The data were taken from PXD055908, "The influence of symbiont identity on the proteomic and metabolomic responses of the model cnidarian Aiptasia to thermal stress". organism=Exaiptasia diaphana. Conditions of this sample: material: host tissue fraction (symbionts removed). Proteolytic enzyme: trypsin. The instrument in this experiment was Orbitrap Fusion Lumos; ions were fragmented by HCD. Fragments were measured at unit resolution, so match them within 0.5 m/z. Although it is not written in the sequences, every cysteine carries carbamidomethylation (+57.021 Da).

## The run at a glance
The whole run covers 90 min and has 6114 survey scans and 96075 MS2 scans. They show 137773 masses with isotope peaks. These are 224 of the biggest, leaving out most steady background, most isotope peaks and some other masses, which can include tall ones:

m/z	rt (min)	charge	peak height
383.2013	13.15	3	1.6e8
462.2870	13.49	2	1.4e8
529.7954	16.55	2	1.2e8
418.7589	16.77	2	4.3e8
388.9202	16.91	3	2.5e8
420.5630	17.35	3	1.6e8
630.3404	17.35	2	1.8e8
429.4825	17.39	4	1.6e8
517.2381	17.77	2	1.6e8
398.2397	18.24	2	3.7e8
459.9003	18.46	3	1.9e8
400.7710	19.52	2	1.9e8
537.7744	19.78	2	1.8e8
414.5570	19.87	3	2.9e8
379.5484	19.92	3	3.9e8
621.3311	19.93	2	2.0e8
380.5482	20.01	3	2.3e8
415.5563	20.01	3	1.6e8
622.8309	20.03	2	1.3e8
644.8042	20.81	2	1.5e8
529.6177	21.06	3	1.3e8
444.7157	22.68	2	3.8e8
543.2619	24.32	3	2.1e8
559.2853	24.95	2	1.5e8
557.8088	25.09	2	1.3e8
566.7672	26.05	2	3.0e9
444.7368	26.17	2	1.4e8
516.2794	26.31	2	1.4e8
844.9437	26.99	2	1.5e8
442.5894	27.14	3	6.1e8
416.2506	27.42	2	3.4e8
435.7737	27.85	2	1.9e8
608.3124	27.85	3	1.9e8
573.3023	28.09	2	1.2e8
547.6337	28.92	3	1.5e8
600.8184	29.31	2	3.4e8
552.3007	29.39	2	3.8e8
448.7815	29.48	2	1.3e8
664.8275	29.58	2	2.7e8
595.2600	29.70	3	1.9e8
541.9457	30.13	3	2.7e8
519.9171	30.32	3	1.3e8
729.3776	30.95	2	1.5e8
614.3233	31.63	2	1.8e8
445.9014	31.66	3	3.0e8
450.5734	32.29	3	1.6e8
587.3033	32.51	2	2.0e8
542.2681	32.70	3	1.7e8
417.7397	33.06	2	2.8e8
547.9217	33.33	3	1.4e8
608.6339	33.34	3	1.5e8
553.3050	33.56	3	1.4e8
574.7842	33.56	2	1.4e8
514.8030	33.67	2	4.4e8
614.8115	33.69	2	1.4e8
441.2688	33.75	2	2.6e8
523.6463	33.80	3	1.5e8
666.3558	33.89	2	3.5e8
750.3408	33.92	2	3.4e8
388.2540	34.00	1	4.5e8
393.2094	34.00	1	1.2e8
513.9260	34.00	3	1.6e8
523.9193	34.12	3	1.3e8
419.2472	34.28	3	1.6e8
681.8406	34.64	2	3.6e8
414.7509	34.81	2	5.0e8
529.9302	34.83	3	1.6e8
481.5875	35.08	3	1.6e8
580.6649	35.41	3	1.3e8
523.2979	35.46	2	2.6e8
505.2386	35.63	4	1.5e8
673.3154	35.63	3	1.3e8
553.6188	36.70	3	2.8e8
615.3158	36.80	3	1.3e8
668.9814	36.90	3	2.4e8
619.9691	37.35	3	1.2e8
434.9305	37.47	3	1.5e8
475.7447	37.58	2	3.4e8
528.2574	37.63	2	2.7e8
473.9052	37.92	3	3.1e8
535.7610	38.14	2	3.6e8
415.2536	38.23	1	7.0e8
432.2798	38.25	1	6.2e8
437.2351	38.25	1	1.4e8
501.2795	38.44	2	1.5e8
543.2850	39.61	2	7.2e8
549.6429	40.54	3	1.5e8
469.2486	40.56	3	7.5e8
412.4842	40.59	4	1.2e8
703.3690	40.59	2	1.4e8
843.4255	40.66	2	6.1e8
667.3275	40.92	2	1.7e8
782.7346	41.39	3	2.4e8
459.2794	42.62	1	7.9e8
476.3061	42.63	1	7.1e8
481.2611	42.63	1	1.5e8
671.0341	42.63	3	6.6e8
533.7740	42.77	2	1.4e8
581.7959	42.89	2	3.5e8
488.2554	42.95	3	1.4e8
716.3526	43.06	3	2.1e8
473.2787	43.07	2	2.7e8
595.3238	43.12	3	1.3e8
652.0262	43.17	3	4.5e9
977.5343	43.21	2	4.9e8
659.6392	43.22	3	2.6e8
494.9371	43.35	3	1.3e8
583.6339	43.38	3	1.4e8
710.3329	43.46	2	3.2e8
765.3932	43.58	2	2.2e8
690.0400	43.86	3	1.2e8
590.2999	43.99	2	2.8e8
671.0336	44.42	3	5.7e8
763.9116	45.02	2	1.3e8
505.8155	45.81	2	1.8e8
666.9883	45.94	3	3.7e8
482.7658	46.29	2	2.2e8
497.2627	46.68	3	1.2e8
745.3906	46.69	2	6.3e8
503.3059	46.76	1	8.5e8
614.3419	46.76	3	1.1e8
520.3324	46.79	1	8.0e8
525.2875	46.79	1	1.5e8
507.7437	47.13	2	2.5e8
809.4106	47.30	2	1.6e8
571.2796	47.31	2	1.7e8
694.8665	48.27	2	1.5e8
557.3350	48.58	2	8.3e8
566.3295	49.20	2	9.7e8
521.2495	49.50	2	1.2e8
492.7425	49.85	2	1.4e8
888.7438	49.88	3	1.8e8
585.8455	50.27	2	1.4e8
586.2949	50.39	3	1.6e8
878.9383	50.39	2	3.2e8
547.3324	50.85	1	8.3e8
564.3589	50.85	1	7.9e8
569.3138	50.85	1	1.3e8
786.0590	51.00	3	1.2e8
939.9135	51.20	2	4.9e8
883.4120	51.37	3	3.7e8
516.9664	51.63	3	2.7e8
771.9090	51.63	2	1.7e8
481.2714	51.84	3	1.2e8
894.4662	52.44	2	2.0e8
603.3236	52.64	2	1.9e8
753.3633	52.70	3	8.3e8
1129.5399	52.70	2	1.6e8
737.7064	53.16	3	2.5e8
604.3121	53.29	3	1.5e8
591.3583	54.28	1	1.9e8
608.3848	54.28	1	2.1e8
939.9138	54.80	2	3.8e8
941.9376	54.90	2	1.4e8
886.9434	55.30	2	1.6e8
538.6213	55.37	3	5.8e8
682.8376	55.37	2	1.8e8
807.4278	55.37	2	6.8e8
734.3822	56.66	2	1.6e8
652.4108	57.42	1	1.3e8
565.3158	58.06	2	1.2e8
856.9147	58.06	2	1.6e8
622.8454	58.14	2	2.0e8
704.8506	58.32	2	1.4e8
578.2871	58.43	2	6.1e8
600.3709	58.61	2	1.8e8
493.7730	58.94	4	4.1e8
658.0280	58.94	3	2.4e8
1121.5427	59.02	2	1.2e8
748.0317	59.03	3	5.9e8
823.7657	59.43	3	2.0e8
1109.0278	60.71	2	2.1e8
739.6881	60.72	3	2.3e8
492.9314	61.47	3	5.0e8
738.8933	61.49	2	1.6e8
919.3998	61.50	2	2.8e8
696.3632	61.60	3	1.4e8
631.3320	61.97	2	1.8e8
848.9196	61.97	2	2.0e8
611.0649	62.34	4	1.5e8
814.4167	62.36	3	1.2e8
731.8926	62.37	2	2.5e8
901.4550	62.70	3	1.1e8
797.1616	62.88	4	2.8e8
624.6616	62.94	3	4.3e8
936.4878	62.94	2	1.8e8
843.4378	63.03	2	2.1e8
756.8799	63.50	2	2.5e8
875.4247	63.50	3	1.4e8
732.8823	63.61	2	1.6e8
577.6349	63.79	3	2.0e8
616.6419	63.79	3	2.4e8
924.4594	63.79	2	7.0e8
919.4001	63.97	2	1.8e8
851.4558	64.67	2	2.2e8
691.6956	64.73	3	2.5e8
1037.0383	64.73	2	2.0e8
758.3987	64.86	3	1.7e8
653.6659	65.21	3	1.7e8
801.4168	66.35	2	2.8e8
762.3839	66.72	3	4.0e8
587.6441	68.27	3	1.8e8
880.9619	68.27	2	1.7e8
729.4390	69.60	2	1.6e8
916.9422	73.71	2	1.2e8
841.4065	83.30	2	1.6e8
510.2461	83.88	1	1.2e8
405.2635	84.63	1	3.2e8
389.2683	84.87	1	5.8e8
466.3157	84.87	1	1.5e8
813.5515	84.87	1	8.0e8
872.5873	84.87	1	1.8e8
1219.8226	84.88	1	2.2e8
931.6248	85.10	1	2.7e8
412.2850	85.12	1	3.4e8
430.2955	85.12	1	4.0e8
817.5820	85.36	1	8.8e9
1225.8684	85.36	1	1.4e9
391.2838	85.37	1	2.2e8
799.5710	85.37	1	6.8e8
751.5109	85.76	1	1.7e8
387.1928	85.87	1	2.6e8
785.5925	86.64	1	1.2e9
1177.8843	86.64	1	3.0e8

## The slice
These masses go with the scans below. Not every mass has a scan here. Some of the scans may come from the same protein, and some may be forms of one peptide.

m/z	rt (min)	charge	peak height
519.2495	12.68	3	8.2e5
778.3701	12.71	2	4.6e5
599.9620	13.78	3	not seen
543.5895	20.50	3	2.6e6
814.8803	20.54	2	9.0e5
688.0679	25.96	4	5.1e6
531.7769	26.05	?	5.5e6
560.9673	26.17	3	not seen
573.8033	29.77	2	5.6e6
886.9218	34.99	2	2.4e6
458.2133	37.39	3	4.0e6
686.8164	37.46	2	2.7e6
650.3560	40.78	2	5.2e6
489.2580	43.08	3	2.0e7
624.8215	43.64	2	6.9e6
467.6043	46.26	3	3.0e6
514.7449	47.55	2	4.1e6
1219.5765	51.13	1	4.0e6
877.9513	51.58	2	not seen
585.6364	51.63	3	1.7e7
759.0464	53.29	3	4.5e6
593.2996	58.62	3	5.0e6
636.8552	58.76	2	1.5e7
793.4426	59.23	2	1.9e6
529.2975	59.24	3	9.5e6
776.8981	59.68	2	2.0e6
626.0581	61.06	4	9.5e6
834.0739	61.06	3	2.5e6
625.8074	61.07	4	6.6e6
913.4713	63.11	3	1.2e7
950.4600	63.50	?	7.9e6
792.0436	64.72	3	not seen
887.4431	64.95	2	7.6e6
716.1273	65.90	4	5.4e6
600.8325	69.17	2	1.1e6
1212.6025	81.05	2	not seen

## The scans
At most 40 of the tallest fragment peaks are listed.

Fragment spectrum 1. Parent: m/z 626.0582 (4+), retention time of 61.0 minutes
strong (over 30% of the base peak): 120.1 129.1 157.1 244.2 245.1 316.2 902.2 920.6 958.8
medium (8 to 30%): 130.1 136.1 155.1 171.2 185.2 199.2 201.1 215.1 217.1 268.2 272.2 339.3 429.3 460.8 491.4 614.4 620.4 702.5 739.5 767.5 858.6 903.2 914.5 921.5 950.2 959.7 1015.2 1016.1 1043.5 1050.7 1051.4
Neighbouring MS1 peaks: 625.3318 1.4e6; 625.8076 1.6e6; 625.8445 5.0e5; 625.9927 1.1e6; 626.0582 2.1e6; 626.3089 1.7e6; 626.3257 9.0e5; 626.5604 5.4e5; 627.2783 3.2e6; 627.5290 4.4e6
Proposed sequence: GVDEALLSSQKDVDEFFESEKK as its M+1 isotope
Assignment confidence: very strong, 99%
From: Sorting nexin (A0A913WNZ4)
Marked peaks:
m/z 129.1: a2 or y1-H2O
m/z 902.2: y15++
m/z 958.8: y16++
m/z 120.1: immonium F
m/z 157.1: b2
m/z 244.2: a3
m/z 858.6: y14++ or b16-H2O++
m/z 767.5: y6
m/z 1050.7: y18++
m/z 620.4: y5
m/z 1015.2: y17++
m/z 272.2: b3
m/z 914.5: y7
m/z 1043.5: y8
m/z 491.4: y4

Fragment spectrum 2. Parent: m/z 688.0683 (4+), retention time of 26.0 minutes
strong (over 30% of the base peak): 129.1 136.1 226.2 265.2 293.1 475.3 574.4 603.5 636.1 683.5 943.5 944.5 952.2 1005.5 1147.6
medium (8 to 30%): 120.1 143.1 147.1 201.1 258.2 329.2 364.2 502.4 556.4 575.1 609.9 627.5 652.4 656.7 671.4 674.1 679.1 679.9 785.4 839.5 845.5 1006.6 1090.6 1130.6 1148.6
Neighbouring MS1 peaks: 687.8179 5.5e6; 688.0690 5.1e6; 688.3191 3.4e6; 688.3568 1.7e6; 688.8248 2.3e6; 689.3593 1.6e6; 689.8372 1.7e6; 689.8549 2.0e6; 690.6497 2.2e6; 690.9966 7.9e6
Proposed sequence: YEAEQPKPSGTDVGAAGFGTNDHGSQK as its M+1 isotope
Assignment confidence: very strong, 99%
From: Tyrosine-protein kinase (A0A913YB25)
Marked peaks:
m/z 136.1: immonium Y
m/z 265.2: a2
m/z 943.5: y9 or b8
m/z 129.1: y1-H2O
m/z 293.1: b2
m/z 952.2: y20++
m/z 475.3: b4-H2O
m/z 1147.6: y11
m/z 574.4: y11++
m/z 683.5: precursor-H2O++++
m/z 147.1: y1
m/z 609.9: y12++
m/z 1148.6: y11 M+1
m/z 785.4: y7
m/z 674.1: y14++
m/z 120.1: immonium F
m/z 258.2: y2-NH3
m/z 364.2: b3
m/z 556.4: y5
m/z 1090.6: y10
m/z 1130.6: y11-NH3
m/z 652.4: b12++
m/z 671.4: y6

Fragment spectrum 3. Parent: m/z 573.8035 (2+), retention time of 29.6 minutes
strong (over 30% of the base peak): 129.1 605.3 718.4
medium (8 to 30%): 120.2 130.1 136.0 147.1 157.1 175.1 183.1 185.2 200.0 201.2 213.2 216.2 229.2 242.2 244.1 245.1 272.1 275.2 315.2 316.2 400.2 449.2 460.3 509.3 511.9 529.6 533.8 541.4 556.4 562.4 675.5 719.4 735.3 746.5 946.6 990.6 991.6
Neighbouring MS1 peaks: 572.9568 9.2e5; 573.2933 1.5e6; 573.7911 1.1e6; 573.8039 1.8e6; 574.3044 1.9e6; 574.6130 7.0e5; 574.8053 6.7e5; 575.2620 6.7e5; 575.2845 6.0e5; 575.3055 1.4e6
Proposed sequence: GVDEALLSSQK
Assignment confidence: very strong, 99%
From: Sorting nexin (A0A913WNZ4)
Marked peaks:
m/z 129.1: a2
m/z 990.6: y9
m/z 746.5: y7
m/z 157.1: b2
m/z 675.5: y6
m/z 449.2: y4
m/z 562.4: y5
m/z 272.1: b3
m/z 147.1: y1
m/z 244.1: a3
m/z 991.6: y9 M+1
m/z 275.2: y2

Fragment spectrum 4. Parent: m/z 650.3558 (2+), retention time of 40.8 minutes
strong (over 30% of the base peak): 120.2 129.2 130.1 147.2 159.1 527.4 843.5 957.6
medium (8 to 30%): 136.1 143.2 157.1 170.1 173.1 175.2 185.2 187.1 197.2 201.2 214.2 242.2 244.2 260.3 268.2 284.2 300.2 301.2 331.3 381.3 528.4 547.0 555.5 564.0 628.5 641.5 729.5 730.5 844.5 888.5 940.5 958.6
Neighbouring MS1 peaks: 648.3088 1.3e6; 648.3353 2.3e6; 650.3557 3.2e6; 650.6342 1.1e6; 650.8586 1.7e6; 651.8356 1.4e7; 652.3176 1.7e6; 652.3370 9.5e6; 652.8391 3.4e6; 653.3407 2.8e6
Proposed sequence: GVWNNTTPVAIK
Assignment confidence: very strong, 99%
From: Tyrosine-protein kinase (A0A913YB25)
Marked peaks:
m/z 159.1: immonium W
m/z 129.2: a2
m/z 527.4: y5
m/z 957.6: y9
m/z 843.5: y8
m/z 147.2: y1
m/z 729.5: y7
m/z 628.5: y6
m/z 958.6: y9 M+1
m/z 331.3: y3
m/z 528.4: y5 M+1
m/z 157.1: b2
m/z 940.5: y9-NH3
m/z 260.3: y2
m/z 844.5: y8 M+1
m/z 641.5: precursor-H2O++
m/z 242.2: y2-H2O
m/z 730.5: y7 M+1

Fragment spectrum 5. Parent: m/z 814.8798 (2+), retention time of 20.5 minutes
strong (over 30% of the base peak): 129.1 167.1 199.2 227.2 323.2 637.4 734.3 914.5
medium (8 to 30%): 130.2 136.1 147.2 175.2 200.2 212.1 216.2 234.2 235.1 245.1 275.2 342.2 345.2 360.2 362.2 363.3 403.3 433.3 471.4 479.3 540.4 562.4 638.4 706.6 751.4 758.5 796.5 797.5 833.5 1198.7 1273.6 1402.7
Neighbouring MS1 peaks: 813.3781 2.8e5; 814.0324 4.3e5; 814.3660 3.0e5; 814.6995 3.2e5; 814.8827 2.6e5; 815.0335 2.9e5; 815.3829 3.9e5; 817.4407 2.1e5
Proposed sequence: LIEDDEYNPHQGAK
Assignment confidence: very strong, 99%
From: Tyrosine-protein kinase (A0A913YB25)
Marked peaks:
m/z 199.2: a2
m/z 637.4: y6 or y11++
m/z 129.1: y1-H2O
m/z 227.2: b2
m/z 914.5: y8
m/z 540.4: y5
m/z 751.4: y7
m/z 147.2: y1
m/z 1402.7: y12
m/z 275.2: y3
m/z 403.3: y4
m/z 136.1: immonium Y
m/z 706.6: b12++
m/z 471.4: b4
m/z 1273.6: y11
m/z 758.5: y13++

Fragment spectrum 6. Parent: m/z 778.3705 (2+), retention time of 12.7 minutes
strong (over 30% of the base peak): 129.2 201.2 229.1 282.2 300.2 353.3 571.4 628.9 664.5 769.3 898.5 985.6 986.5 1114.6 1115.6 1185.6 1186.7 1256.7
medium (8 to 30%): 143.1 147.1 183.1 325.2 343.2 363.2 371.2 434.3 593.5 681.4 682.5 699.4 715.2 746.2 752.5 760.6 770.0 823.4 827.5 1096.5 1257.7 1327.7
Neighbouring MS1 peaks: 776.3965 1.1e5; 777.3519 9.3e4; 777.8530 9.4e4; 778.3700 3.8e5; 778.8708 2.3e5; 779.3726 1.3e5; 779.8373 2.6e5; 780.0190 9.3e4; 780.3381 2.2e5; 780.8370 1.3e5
Proposed sequence: EVAAAESAQQHASEK
Assignment confidence: very strong, 99%
From: Sorting nexin (A0A913WNZ4)
Marked peaks:
m/z 985.6: y9
m/z 201.2: a2
m/z 1185.6: y11
m/z 1114.6: y10
m/z 769.3: precursor-H2O++
m/z 300.2: b3
m/z 282.2: b3-H2O
m/z 571.4: y5 or b6
m/z 664.5: y13++
m/z 229.1: b2
m/z 898.5: y8
m/z 353.3: b4-H2O
m/z 986.5: y9 M+1
m/z 129.2: y1-H2O
m/z 1186.7: y11 M+1
m/z 628.9: y12++
m/z 1115.6: y10 M+1
m/z 1256.7: y12
m/z 699.4: y6
m/z 434.3: y4
m/z 1327.7: y13
m/z 371.2: b4
m/z 593.5: y11++
m/z 827.5: y7
m/z 363.2: y3
m/z 147.1: y1
m/z 343.2: a4
m/z 1257.7: y12 M+1
m/z 681.4: y6-H2O
m/z 1096.5: y10-H2O

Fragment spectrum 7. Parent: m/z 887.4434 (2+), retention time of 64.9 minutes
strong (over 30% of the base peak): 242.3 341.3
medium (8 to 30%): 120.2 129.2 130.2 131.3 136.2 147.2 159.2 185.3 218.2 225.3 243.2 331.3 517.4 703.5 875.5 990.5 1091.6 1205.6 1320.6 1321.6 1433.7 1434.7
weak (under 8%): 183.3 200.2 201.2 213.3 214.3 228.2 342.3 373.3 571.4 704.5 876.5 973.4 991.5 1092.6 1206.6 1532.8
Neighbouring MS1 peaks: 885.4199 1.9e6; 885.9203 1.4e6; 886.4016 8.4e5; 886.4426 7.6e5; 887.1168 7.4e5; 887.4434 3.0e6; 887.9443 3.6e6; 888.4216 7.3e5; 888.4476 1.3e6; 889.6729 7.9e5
Proposed sequence: LQVLDNTDGDWWLAK
Assignment confidence: very strong, 99%
From: Tyrosine-protein kinase (A0A913YB25)
Marked peaks:
m/z 242.3: b2
m/z 341.3: b3
m/z 875.5: y7
m/z 703.5: y5
m/z 1320.6: y11
m/z 225.3: b2-NH3
m/z 517.4: y4
m/z 331.3: y3
m/z 1205.6: y10
m/z 990.5: y8
m/z 159.2: immonium W
m/z 1433.7: y12
m/z 218.2: y2
m/z 129.2: y1-H2O
m/z 1091.6: y9
m/z 1321.6: y11 M+1
m/z 147.2: y1
m/z 1434.7: y12 M+1
m/z 200.2: y2-H2O
m/z 704.5: y5 M+1
m/z 876.5: y7 M+1
m/z 214.3: a2
m/z 1206.6: y10 M+1
m/z 1532.8: y13
m/z 1092.6: y9 M+1
m/z 991.5: y8 M+1
m/z 973.4: y8-NH3

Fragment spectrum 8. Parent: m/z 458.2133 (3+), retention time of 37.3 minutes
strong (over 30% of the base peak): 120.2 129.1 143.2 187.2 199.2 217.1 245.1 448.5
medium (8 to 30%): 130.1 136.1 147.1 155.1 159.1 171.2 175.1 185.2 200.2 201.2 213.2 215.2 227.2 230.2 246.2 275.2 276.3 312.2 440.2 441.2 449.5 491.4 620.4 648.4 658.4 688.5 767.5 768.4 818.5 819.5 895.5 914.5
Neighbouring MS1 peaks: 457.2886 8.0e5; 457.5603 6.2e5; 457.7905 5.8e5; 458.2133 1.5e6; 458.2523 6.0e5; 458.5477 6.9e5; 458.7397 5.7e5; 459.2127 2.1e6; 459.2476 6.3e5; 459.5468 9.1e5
Proposed sequence: DVDEFFESEKK
Assignment confidence: very strong, 99%
From: Sorting nexin (A0A913WNZ4)
Marked peaks:
m/z 187.2: a2
m/z 120.2: immonium F
m/z 129.1: y1-H2O
m/z 147.1: y1
m/z 767.5: y6
m/z 620.4: y5
m/z 215.2: b2
m/z 491.4: y4
m/z 914.5: y7
m/z 275.2: y2
m/z 768.4: y6 M+1
m/z 312.2: b3-H2O

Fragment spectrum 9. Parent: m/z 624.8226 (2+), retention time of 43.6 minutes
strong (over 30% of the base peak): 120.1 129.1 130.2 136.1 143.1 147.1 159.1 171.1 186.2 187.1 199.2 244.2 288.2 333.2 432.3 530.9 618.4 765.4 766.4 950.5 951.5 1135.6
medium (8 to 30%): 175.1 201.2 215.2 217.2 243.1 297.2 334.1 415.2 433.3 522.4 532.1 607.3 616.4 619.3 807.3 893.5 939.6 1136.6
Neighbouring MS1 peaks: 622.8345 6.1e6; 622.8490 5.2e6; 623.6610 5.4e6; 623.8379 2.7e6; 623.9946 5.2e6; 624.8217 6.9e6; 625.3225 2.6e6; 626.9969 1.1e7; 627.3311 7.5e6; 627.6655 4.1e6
Proposed sequence: LGQGQFGEVWK
Assignment confidence: very strong, 99%
From: Tyrosine-protein kinase (A0A913YB25)
Marked peaks:
m/z 950.5: y8
m/z 129.1: y1-H2O
m/z 159.1: immonium W
m/z 333.2: y2
m/z 765.4: y6
m/z 618.4: y5
m/z 147.1: y1
m/z 120.1: immonium F
m/z 951.5: y8 M+1
m/z 1135.6: y10
m/z 766.4: y6 M+1
m/z 432.3: y3
m/z 171.1: b2
m/z 143.1: a2
m/z 619.3: y5 M+1
m/z 893.5: y7
m/z 415.2: y3-NH3
m/z 1136.6: y10 M+1

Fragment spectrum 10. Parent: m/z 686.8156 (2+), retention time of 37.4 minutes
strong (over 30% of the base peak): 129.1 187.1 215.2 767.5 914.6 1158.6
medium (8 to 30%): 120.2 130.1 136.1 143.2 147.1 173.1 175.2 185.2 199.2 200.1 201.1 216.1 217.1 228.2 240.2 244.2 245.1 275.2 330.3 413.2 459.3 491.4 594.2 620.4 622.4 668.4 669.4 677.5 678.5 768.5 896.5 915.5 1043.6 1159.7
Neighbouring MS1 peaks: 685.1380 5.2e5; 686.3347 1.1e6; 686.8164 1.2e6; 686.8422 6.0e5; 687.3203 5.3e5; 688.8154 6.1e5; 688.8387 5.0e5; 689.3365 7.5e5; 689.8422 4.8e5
Same neutral mass as scan 8, in a different charge state and at about the same time. Recurring here: that scan's b2, y1, y2, y4, y5, y6 and y7.
Proposed sequence: DVDEFFESEKK
Assignment confidence: very strong, 99%
From: Sorting nexin (A0A913WNZ4)
Marked peaks:
m/z 187.1: a2
m/z 129.1: y1-H2O
m/z 1158.6: y9
m/z 215.2: b2
m/z 914.6: y7
m/z 767.5: y6
m/z 120.2: immonium F
m/z 147.1: y1
m/z 1159.7: y9 M+1
m/z 330.3: b3
m/z 1043.6: y8
m/z 915.5: y7 M+1
m/z 275.2: y2
m/z 620.4: y5
m/z 491.4: y4
m/z 896.5: y7-H2O
m/z 768.5: y6 M+1
m/z 459.3: b4

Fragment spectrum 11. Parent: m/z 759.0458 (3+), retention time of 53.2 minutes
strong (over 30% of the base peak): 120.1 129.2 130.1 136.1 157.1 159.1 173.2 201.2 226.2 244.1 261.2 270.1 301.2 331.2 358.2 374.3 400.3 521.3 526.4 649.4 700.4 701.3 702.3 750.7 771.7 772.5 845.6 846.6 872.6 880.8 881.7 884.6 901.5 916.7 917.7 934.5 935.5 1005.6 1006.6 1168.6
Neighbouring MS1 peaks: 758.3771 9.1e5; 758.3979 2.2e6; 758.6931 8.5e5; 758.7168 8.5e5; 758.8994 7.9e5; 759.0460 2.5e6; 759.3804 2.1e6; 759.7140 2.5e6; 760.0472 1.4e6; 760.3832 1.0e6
Proposed sequence: ISSGVAAM[+15.9949]GTSEYAGLDKFLNK
Assignment confidence: very strong, 99%
From: Sorting nexin (A0A913WNZ4)
Marked peaks:
m/z 916.7: y17++
m/z 129.2: y1-H2O
m/z 1005.6: y9
m/z 845.6: y15++
m/z 136.1: immonium Y
m/z 201.2: b2
m/z 173.2: a2
m/z 1006.6: y9 M+1
m/z 934.5: y8
m/z 649.4: y5
m/z 1168.6: y10
m/z 374.3: y3
m/z 120.1: immonium F
m/z 771.7: y14++
m/z 935.5: y8 M+1
m/z 261.2: y2
m/z 880.8: y16++
m/z 521.3: y4
m/z 270.1: b3-H2O

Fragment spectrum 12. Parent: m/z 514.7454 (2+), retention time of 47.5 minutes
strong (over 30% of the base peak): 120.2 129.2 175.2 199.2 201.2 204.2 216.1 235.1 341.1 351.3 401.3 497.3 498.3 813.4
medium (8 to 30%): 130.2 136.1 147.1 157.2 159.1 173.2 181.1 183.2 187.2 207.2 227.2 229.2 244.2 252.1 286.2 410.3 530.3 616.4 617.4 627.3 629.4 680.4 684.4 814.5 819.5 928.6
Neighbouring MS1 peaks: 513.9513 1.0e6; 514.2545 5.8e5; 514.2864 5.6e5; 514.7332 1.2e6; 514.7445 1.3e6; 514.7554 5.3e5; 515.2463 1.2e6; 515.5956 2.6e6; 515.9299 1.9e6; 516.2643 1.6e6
Proposed sequence: SQEWFFGK
Assignment confidence: very strong, 99%
From: Tyrosine-protein kinase (A0A913YB25)
Marked peaks:
m/z 498.3: y4
m/z 120.2: immonium F
m/z 129.2: y1-H2O
m/z 199.2: b2-NH3
m/z 351.3: y3
m/z 204.2: y2
m/z 216.1: b2
m/z 813.4: y6
m/z 147.1: y1
m/z 159.1: immonium W
m/z 684.4: y5
m/z 187.2: y2-NH3

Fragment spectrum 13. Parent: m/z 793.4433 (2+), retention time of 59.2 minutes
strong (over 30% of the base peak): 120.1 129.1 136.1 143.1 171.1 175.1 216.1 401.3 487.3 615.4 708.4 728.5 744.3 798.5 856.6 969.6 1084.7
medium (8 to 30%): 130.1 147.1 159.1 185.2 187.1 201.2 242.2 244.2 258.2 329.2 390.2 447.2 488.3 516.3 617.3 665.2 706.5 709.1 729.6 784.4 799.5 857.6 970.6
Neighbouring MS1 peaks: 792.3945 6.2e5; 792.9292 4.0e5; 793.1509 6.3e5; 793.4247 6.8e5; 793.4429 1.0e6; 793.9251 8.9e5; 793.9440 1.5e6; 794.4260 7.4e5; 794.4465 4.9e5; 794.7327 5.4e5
Proposed sequence: VASDEDLKLVDLLR
Assignment confidence: very strong, 99%
From: Sorting nexin (A0A913WNZ4)
Marked peaks:
m/z 728.5: y6
m/z 856.6: y7
m/z 744.3: y13++
m/z 401.3: y3
m/z 708.4: y12++
m/z 969.6: y8
m/z 143.1: a2
m/z 615.4: y5
m/z 171.1: b2
m/z 175.1: y1
m/z 1084.7: y9
m/z 516.3: y4
m/z 729.6: y6 M+1
m/z 706.5: b13++
m/z 665.2: y11++
m/z 970.6: y8 M+1
m/z 784.4: precursor-H2O++
m/z 857.6: y7 M+1
m/z 258.2: b3
m/z 617.3: b6

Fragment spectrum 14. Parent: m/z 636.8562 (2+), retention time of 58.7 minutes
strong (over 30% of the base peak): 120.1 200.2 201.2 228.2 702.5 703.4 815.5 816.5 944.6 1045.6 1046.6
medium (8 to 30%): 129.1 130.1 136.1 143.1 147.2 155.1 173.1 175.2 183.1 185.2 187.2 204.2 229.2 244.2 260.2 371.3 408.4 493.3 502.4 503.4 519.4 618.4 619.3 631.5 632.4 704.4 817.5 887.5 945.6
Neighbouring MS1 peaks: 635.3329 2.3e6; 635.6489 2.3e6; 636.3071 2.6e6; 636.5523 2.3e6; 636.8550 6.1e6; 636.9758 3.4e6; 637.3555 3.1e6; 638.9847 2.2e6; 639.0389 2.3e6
Proposed sequence: NLTELAELELK
Assignment confidence: very strong, 99%
From: Sorting nexin (A0A913WNZ4)
Marked peaks:
m/z 200.2: a2
m/z 1045.6: y9
m/z 1046.6: y9 M+1
m/z 815.5: y7
m/z 944.6: y8
m/z 228.2: b2
m/z 702.5: y6
m/z 129.1: y1-H2O
m/z 502.4: y4
m/z 260.2: y2
m/z 631.5: y5
m/z 945.6: y8 M+1
m/z 147.2: y1
m/z 371.3: y3-H2O
m/z 408.4: y7++

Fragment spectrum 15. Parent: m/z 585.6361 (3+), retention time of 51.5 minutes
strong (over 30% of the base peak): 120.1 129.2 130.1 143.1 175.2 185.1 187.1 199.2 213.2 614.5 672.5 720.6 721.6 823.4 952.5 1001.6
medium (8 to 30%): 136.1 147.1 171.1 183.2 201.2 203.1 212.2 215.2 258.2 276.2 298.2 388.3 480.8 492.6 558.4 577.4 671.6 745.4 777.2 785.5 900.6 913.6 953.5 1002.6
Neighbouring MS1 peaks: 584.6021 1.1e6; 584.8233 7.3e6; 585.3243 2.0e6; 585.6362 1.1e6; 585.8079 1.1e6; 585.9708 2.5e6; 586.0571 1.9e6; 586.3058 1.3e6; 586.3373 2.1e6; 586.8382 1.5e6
Proposed sequence: TTLPDFKESEFSVVR
Assignment confidence: very strong, 99%
From: Sorting nexin (A0A913WNZ4)
Marked peaks:
m/z 720.6: y12++
m/z 952.5: y8
m/z 120.1: immonium F
m/z 185.1: b2-H2O
m/z 823.4: y7
m/z 187.1: y3++
m/z 175.2: y1
m/z 614.5: y10++
m/z 480.8: y12+++
m/z 953.5: y8 M+1
m/z 298.2: b3-H2O
m/z 203.1: b2
m/z 785.5: b7-H2O
m/z 777.2: y13++

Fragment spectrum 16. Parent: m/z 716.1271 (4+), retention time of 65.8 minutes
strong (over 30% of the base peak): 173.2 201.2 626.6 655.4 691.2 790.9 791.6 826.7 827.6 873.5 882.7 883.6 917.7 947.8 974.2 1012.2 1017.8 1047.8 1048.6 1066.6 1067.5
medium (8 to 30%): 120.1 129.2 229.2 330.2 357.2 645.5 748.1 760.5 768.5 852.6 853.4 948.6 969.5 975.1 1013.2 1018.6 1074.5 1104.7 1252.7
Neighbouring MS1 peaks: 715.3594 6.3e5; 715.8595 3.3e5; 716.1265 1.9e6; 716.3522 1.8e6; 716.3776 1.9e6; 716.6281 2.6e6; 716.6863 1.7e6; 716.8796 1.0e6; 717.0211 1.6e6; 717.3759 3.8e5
Proposed sequence: unidentified

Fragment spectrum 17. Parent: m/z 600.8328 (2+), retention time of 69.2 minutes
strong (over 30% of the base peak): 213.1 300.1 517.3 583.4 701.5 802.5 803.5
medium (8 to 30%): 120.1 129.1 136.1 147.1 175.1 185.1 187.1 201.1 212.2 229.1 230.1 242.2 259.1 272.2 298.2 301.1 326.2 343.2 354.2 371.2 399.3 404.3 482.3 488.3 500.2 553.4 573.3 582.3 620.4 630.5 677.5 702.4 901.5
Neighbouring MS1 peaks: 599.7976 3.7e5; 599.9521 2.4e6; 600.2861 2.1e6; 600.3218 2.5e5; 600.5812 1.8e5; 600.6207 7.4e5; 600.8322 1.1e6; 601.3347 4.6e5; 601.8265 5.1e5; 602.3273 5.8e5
Proposed sequence: [+42.0106]-ADAVTAILTQR
Assignment confidence: very strong, 99%
From: Uncharacterized protein (A0A913YCY7)
Marked peaks:
m/z 802.5: y7
m/z 300.1: b3
m/z 803.5: y7 M+1
m/z 701.5: y6
m/z 517.3: y4
m/z 630.5: y5
m/z 229.1: b2
m/z 482.3: b5-H2O
m/z 272.2: a3
m/z 399.3: b4
m/z 901.5: y8
m/z 404.3: y3
m/z 553.4: b6-H2O
m/z 201.1: a2
m/z 500.2: b5
m/z 175.1: y1
m/z 371.2: a4
m/z 702.4: y6 M+1

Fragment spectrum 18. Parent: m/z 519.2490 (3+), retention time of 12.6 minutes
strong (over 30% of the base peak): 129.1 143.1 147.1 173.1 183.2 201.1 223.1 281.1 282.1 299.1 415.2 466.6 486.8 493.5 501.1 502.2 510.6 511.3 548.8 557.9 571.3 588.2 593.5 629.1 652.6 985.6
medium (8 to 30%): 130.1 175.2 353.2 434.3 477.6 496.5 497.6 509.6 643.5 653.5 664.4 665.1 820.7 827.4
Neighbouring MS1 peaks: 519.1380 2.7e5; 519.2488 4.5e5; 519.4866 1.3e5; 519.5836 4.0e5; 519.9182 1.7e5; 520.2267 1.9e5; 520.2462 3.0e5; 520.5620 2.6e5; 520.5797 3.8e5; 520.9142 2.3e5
Same neutral mass as scan 6, at another charge and at about the same time. Shared peaks include that scan's y1, y4, y7, y11++, y12++ and y13++.
Proposed sequence: EVAAAESAQQHASEK
Assignment confidence: very strong, 99%
From: Sorting nexin (A0A913WNZ4)
Marked peaks:
m/z 129.1: y1-H2O
m/z 201.1: a2
m/z 493.5: y9++ or b10++
m/z 593.5: y11++
m/z 629.1: y12++
m/z 147.1: y1
m/z 557.9: y10++
m/z 985.6: y9 or b10
m/z 571.3: y5 or b6
m/z 664.4: y13++
m/z 434.3: y4
m/z 353.2: b4-H2O
m/z 827.4: y7

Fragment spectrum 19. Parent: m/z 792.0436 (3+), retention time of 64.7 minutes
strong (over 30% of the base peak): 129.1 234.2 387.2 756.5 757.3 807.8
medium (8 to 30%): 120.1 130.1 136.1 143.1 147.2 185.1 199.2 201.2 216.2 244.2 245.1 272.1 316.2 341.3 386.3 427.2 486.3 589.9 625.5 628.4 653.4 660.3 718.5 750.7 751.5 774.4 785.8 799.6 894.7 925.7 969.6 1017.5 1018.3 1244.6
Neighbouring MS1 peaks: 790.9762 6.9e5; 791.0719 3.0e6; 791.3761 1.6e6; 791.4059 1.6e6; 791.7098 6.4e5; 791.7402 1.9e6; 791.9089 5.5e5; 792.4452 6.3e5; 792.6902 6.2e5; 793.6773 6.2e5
Proposed sequence: GVDEALLSSQKDVDEFFESEK as its M+2 isotope
Assignment confidence: weak, 50%
From: Sorting nexin (A0A913WNZ4), if the peptide is right
Marked peaks:
m/z 129.1: a2 or y1-H2O
m/z 750.7: y12++
m/z 120.1: immonium F
m/z 894.7: y15++
m/z 147.2: y1
m/z 244.2: a3
m/z 201.2: b4++
m/z 272.1: b3
m/z 1244.6: y10

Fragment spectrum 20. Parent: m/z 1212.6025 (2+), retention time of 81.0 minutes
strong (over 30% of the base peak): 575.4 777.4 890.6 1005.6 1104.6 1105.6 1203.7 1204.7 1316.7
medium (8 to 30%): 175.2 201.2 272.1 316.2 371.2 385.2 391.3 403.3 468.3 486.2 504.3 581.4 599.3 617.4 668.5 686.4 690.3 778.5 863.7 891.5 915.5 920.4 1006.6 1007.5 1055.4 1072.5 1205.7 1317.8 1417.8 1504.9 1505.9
Proposed sequence: TSTVDLSTDSTLVVDISDALSER
Assignment confidence: very strong, 99%
From: Sorting nexin (A0A913WNZ4)
Marked peaks:
m/z 1104.6: y10
m/z 1005.6: y9
m/z 890.6: y8
m/z 1105.6: y10 M+1
m/z 777.4: y7
m/z 575.4: y5
m/z 1316.7: y12
m/z 1006.6: y9 M+1
m/z 504.3: b5 or y4
m/z 272.1: b3-H2O
m/z 891.5: y8 M+1
m/z 1504.9: y14
m/z 175.2: y1
m/z 599.3: b6-H2O
m/z 391.3: y3
m/z 1417.8: y13
m/z 778.5: y7 M+1
m/z 1317.8: y12 M+1
m/z 486.2: b5-H2O
m/z 1007.5: b10
m/z 371.2: b4-H2O
m/z 920.4: b9
m/z 1505.9: y14 M+1
m/z 690.3: y6
m/z 617.4: b6
m/z 686.4: b7-H2O

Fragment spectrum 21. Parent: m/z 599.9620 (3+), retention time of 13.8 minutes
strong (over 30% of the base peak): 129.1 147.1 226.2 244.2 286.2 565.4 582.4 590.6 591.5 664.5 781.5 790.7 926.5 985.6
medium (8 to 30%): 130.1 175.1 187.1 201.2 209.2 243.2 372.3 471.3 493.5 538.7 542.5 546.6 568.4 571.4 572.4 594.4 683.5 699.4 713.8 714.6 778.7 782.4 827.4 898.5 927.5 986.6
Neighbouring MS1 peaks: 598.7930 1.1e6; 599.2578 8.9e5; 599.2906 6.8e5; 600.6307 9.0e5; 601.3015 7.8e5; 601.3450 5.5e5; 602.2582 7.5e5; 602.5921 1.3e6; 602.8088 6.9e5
Against scan 6, this peptide measures about 242.14 Da heavier. Recurring here: that scan's y1, y6, y7, y8, y9 and y13++. Moved by the same mass: that scan's b2 to 471.3 (b4 here).
Proposed sequence: NKEVAAAESAQQHASEK
Assignment confidence: very strong, 99%
From: Sorting nexin (A0A913WNZ4)
Marked peaks:
m/z 129.1: y1-H2O
m/z 664.5: y13++
m/z 985.6: y9
m/z 286.2: y5++
m/z 226.2: b2-NH3
m/z 147.1: y1
m/z 594.4: precursor-H2O+++
m/z 372.3: b3
m/z 471.3: b4
m/z 827.4: y7
m/z 493.5: y9++
m/z 778.7: y15++
m/z 699.4: y6
m/z 243.2: b2
m/z 571.4: y5
m/z 898.5: y8
m/z 713.8: y14++
m/z 986.6: y9 M+1

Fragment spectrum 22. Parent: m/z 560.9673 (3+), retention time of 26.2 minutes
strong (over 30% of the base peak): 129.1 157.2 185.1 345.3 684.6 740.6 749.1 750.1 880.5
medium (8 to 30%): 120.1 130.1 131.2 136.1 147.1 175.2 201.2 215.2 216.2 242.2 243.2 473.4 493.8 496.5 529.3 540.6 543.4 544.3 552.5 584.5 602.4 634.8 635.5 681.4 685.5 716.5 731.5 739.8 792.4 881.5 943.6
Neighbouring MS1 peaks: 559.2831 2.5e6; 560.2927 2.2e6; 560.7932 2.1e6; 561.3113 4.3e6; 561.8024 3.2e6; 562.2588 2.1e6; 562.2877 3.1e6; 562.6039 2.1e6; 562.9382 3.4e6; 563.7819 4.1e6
Proposed sequence: unassigned

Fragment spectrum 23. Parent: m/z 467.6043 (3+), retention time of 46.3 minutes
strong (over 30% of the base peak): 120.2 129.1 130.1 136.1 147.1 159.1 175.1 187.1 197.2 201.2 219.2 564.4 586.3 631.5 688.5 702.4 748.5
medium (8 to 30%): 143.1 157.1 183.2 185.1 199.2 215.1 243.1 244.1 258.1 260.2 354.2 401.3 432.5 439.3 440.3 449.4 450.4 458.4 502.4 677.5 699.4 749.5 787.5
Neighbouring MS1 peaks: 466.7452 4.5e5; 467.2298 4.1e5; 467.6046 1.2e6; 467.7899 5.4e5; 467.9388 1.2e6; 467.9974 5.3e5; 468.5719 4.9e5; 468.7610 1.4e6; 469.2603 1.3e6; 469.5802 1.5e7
Against scan 14, the neutral mass is about 128.09 Da heavier. The peaks in common include that scan's y1, y2, y4, y5 and y6.
Proposed sequence: KNLTELAELELK
Assignment confidence: very strong, 99%
From: Sorting nexin (A0A913WNZ4)
Marked peaks:
m/z 129.1: y1-H2O
m/z 586.3: b5
m/z 702.4: y6
m/z 631.5: y5
m/z 147.1: y1
m/z 450.4: b8++
m/z 243.1: b2
m/z 260.2: y2
m/z 439.3: b4-H2O
m/z 699.4: b6
m/z 502.4: y4
m/z 215.1: a2

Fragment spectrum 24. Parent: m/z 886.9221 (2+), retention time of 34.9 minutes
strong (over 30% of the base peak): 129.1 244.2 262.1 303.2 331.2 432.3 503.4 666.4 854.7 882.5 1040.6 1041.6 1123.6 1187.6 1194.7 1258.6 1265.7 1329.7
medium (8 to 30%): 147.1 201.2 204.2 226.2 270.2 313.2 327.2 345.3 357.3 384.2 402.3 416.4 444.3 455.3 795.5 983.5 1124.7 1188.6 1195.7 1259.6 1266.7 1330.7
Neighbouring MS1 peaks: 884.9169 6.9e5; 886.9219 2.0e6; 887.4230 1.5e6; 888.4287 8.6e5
Relative to scan 11, this peptide measures about 502.29 Da lighter. The peaks in common include that scan's b2. Moved by the same mass: scan 11's y5 to 147.1 (y1 here), y8 to 432.3 (y4 here), y9 to 503.4 (y5 here), y10 to 666.4 (y6 here).
Proposed sequence: ISSGVAAM[+15.9949]GTSEYAGLDK
Assignment confidence: very strong, 99%
From: Sorting nexin (A0A913WNZ4)
Marked peaks:
m/z 1040.6: y10
m/z 666.4: y6
m/z 432.3: y4
m/z 503.4: y5
m/z 1258.6: y12
m/z 882.5: y8
m/z 1329.7: y13
m/z 129.1: y1-H2O
m/z 1041.6: y10 M+1
m/z 1187.6: y11
m/z 244.2: y2-H2O
m/z 262.1: y2
m/z 1330.7: y13 M+1
m/z 416.4: a5
m/z 1188.6: y11 M+1
m/z 201.2: b2
m/z 1259.6: y12 M+1
m/z 147.1: y1
m/z 357.3: y3-H2O
m/z 983.5: y9
m/z 345.3: b4
m/z 795.5: y7
m/z 327.2: b4-H2O
m/z 444.3: b5
m/z 270.2: b3-H2O

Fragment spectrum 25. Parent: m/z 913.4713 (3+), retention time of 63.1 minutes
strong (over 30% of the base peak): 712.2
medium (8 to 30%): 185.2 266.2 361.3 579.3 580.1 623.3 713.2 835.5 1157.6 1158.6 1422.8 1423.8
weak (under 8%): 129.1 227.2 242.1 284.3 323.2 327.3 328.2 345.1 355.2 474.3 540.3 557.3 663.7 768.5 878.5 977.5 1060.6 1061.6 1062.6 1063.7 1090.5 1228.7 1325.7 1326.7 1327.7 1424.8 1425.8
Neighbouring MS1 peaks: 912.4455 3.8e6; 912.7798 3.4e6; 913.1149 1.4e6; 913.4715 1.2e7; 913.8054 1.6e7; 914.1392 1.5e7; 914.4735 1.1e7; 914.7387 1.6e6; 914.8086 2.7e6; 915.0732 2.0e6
Proposed sequence: LVDNDEYAGIIIPPAPPKPDFDVSR
Assignment confidence: very strong, 99%
From: Sorting nexin (A0A913WNZ4)
Marked peaks:
m/z 712.2: y13++
m/z 1422.8: y13
m/z 1423.8: y13 M+1
m/z 1157.6: y10
m/z 185.2: a2
m/z 579.3: y10++
m/z 1158.6: y10 M+1
m/z 623.3: y5
m/z 361.3: y3
m/z 835.5: y7
m/z 1060.6: y9
m/z 1325.7: y12
m/z 663.7: y12++
m/z 1326.7: y12 M+1
m/z 1062.6: a10
m/z 977.5: b9
m/z 1228.7: y11
m/z 557.3: b5
m/z 328.2: b3
m/z 540.3: b5-NH3
m/z 768.5: y14++
m/z 1090.5: b10
m/z 1061.6: y9 M+1

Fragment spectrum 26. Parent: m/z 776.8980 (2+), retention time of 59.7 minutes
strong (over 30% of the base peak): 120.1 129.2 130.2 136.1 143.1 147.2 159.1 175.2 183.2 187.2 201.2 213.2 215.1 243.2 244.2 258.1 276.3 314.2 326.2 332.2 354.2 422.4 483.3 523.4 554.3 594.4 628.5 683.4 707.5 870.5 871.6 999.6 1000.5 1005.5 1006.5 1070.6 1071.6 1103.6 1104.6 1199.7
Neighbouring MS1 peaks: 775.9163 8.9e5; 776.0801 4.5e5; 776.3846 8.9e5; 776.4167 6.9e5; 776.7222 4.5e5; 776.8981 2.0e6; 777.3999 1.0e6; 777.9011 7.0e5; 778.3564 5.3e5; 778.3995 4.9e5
Proposed sequence: [-17.0265]-QELEAEYLATFKK
Assignment confidence: very strong, 99%
From: Sorting nexin (A0A913WNZ4)
Marked peaks:
m/z 129.2: y1-H2O
m/z 1070.6: y9
m/z 870.5: y7
m/z 354.2: b3
m/z 999.6: y8
m/z 483.3: b4
m/z 120.1: immonium F
m/z 707.5: y6
m/z 136.1: immonium Y
m/z 594.4: y5
m/z 1071.6: y9 M+1
m/z 147.2: y1
m/z 523.4: y4
m/z 683.4: b6
m/z 871.6: y7 M+1
m/z 1199.7: y10
m/z 554.3: b5
m/z 326.2: a3
m/z 422.4: y3
m/z 1000.5: y8 M+1
m/z 213.2: a2

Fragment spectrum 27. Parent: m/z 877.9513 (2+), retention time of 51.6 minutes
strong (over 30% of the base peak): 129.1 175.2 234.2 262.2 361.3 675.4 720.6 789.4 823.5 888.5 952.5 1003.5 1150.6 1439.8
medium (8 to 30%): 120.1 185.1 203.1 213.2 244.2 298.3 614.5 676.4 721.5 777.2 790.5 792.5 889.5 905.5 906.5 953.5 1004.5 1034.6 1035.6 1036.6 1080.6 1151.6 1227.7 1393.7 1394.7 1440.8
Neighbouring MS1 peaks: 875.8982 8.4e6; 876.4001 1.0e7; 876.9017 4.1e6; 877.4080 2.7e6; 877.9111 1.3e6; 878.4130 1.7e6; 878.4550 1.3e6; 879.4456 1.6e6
Same neutral mass as scan 15, in a different charge state and at about the same time. Recurring here: scan 15's b2, y7, y8, y10++, y12++ and y13++.
Proposed sequence: TTLPDFKESEFSVVR
Assignment confidence: very strong, 99%
From: Sorting nexin (A0A913WNZ4)
Marked peaks:
m/z 720.6: y12++
m/z 675.4: b6
m/z 952.5: y8
m/z 1439.8: y12
m/z 823.5: y7
m/z 175.2: y1 or a2
m/z 1080.6: y9
m/z 1440.8: y12 M+1
m/z 185.1: b2-H2O
m/z 1227.7: y10
m/z 777.2: y13++
m/z 614.5: y10++
m/z 298.3: b3-H2O
m/z 953.5: y8 M+1
m/z 676.4: b6 M+1
m/z 120.1: immonium F
m/z 203.1: b2

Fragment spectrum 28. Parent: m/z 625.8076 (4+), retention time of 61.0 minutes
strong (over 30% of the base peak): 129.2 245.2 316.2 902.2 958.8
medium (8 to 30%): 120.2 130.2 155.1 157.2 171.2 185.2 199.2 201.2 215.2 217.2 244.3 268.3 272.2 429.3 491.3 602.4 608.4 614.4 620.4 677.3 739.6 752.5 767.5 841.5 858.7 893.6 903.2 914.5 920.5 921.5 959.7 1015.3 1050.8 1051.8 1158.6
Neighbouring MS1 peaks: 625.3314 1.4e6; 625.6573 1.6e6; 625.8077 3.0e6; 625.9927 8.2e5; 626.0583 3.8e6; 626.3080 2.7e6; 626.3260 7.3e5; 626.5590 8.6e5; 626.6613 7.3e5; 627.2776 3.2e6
Compared with scan 8, this peptide measures about 1127.58 Da heavier. Shared peaks include that scan's y4, y5, y6 and y7.
Proposed sequence: GVDEALLSSQKDVDEFFESEKK
Assignment confidence: very strong, 99%
From: Sorting nexin (A0A913WNZ4)
Marked peaks:
m/z 129.2: a2 or y1-H2O
m/z 902.2: y15++
m/z 958.8: y16++
m/z 120.2: immonium F
m/z 157.2: b2
m/z 244.3: a3
m/z 1015.3: y17++
m/z 1050.8: y18++
m/z 767.5: y6
m/z 858.7: y14++ or b16-H2O++
m/z 620.4: y5
m/z 272.2: b3
m/z 1158.6: y9
m/z 491.3: y4
m/z 602.4: y5-H2O
m/z 914.5: y7
m/z 677.3: y17+++

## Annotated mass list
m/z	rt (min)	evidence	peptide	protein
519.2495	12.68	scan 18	EVAAAESAQQHASEK	Sorting nexin (A0A913WNZ4)
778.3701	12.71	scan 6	EVAAAESAQQHASEK	Sorting nexin (A0A913WNZ4)
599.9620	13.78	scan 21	NKEVAAAESAQQHASEK	Sorting nexin (A0A913WNZ4)
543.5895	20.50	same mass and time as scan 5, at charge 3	LIEDDEYNPHQGAK	Tyrosine-protein kinase (A0A913YB25)
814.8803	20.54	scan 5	LIEDDEYNPHQGAK	Tyrosine-protein kinase (A0A913YB25)
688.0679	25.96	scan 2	YEAEQPKPSGTDVGAAGFGTNDHGSQK as its M+1 isotope	Tyrosine-protein kinase (A0A913YB25)
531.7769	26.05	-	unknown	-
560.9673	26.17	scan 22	unknown	-
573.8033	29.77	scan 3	GVDEALLSSQK	Sorting nexin (A0A913WNZ4)
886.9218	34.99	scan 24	ISSGVAAM[+15.9949]GTSEYAGLDK	Sorting nexin (A0A913WNZ4)
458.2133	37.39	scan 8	DVDEFFESEKK	Sorting nexin (A0A913WNZ4)
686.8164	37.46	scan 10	DVDEFFESEKK	Sorting nexin (A0A913WNZ4)
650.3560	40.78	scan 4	GVWNNTTPVAIK	Tyrosine-protein kinase (A0A913YB25)
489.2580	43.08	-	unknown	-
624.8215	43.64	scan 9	LGQGQFGEVWK	Tyrosine-protein kinase (A0A913YB25)
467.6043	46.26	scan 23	KNLTELAELELK	Sorting nexin (A0A913WNZ4)
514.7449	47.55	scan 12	SQEWFFGK	Tyrosine-protein kinase (A0A913YB25)
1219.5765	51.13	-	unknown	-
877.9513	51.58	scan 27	TTLPDFKESEFSVVR	Sorting nexin (A0A913WNZ4)
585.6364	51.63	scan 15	TTLPDFKESEFSVVR	Sorting nexin (A0A913WNZ4)
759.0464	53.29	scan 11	ISSGVAAM[+15.9949]GTSEYAGLDKFLNK	Sorting nexin (A0A913WNZ4)
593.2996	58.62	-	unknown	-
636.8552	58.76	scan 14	NLTELAELELK	Sorting nexin (A0A913WNZ4)
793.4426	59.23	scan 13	VASDEDLKLVDLLR	Sorting nexin (A0A913WNZ4)
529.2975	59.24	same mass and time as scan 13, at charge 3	VASDEDLKLVDLLR	Sorting nexin (A0A913WNZ4)
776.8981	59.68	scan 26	[-17.0265]-QELEAEYLATFKK	Sorting nexin (A0A913WNZ4)
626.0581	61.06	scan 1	GVDEALLSSQKDVDEFFESEKK as its M+1 isotope	Sorting nexin (A0A913WNZ4)
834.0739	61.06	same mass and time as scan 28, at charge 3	GVDEALLSSQKDVDEFFESEKK	Sorting nexin (A0A913WNZ4)
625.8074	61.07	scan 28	GVDEALLSSQKDVDEFFESEKK	Sorting nexin (A0A913WNZ4)
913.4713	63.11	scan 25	LVDNDEYAGIIIPPAPPKPDFDVSR	Sorting nexin (A0A913WNZ4)
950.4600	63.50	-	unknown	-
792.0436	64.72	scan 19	GVDEALLSSQKDVDEFFESEK as its M+2 isotope (uncertain)	Sorting nexin (A0A913WNZ4), if the peptide is right
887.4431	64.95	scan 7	LQVLDNTDGDWWLAK	Tyrosine-protein kinase (A0A913YB25)
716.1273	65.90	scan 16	unknown	-
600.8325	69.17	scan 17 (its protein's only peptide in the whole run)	[+42.0106]-ADAVTAILTQR	Uncharacterized protein (A0A913YCY7) (rests on one peptide)
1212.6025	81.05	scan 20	TSTVDLSTDSTLVVDISDALSER	Sorting nexin (A0A913WNZ4)

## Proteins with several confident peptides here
- Scans 1, 3, 6, 8, 10, 11, 13, 14, 15, 18, 20, 21, 23, 24, 25, 26, 27 and 28: 14 peptides of Sorting nexin (A0A913WNZ4). These scans cover residues 18-40, 51-65, 77-101, 124-136, 191-212, 245-266, 281-294, 331-347 and 372-383 of its 402 residues. Scan 19 may belong here too.
- Scans 2, 4, 5, 7, 9 and 12: 6 peptides of Tyrosine-protein kinase (A0A913YB25). These scans cover residues 524-550, 606-620, 643-650, 769-791 and 907-920 of its 1029 residues.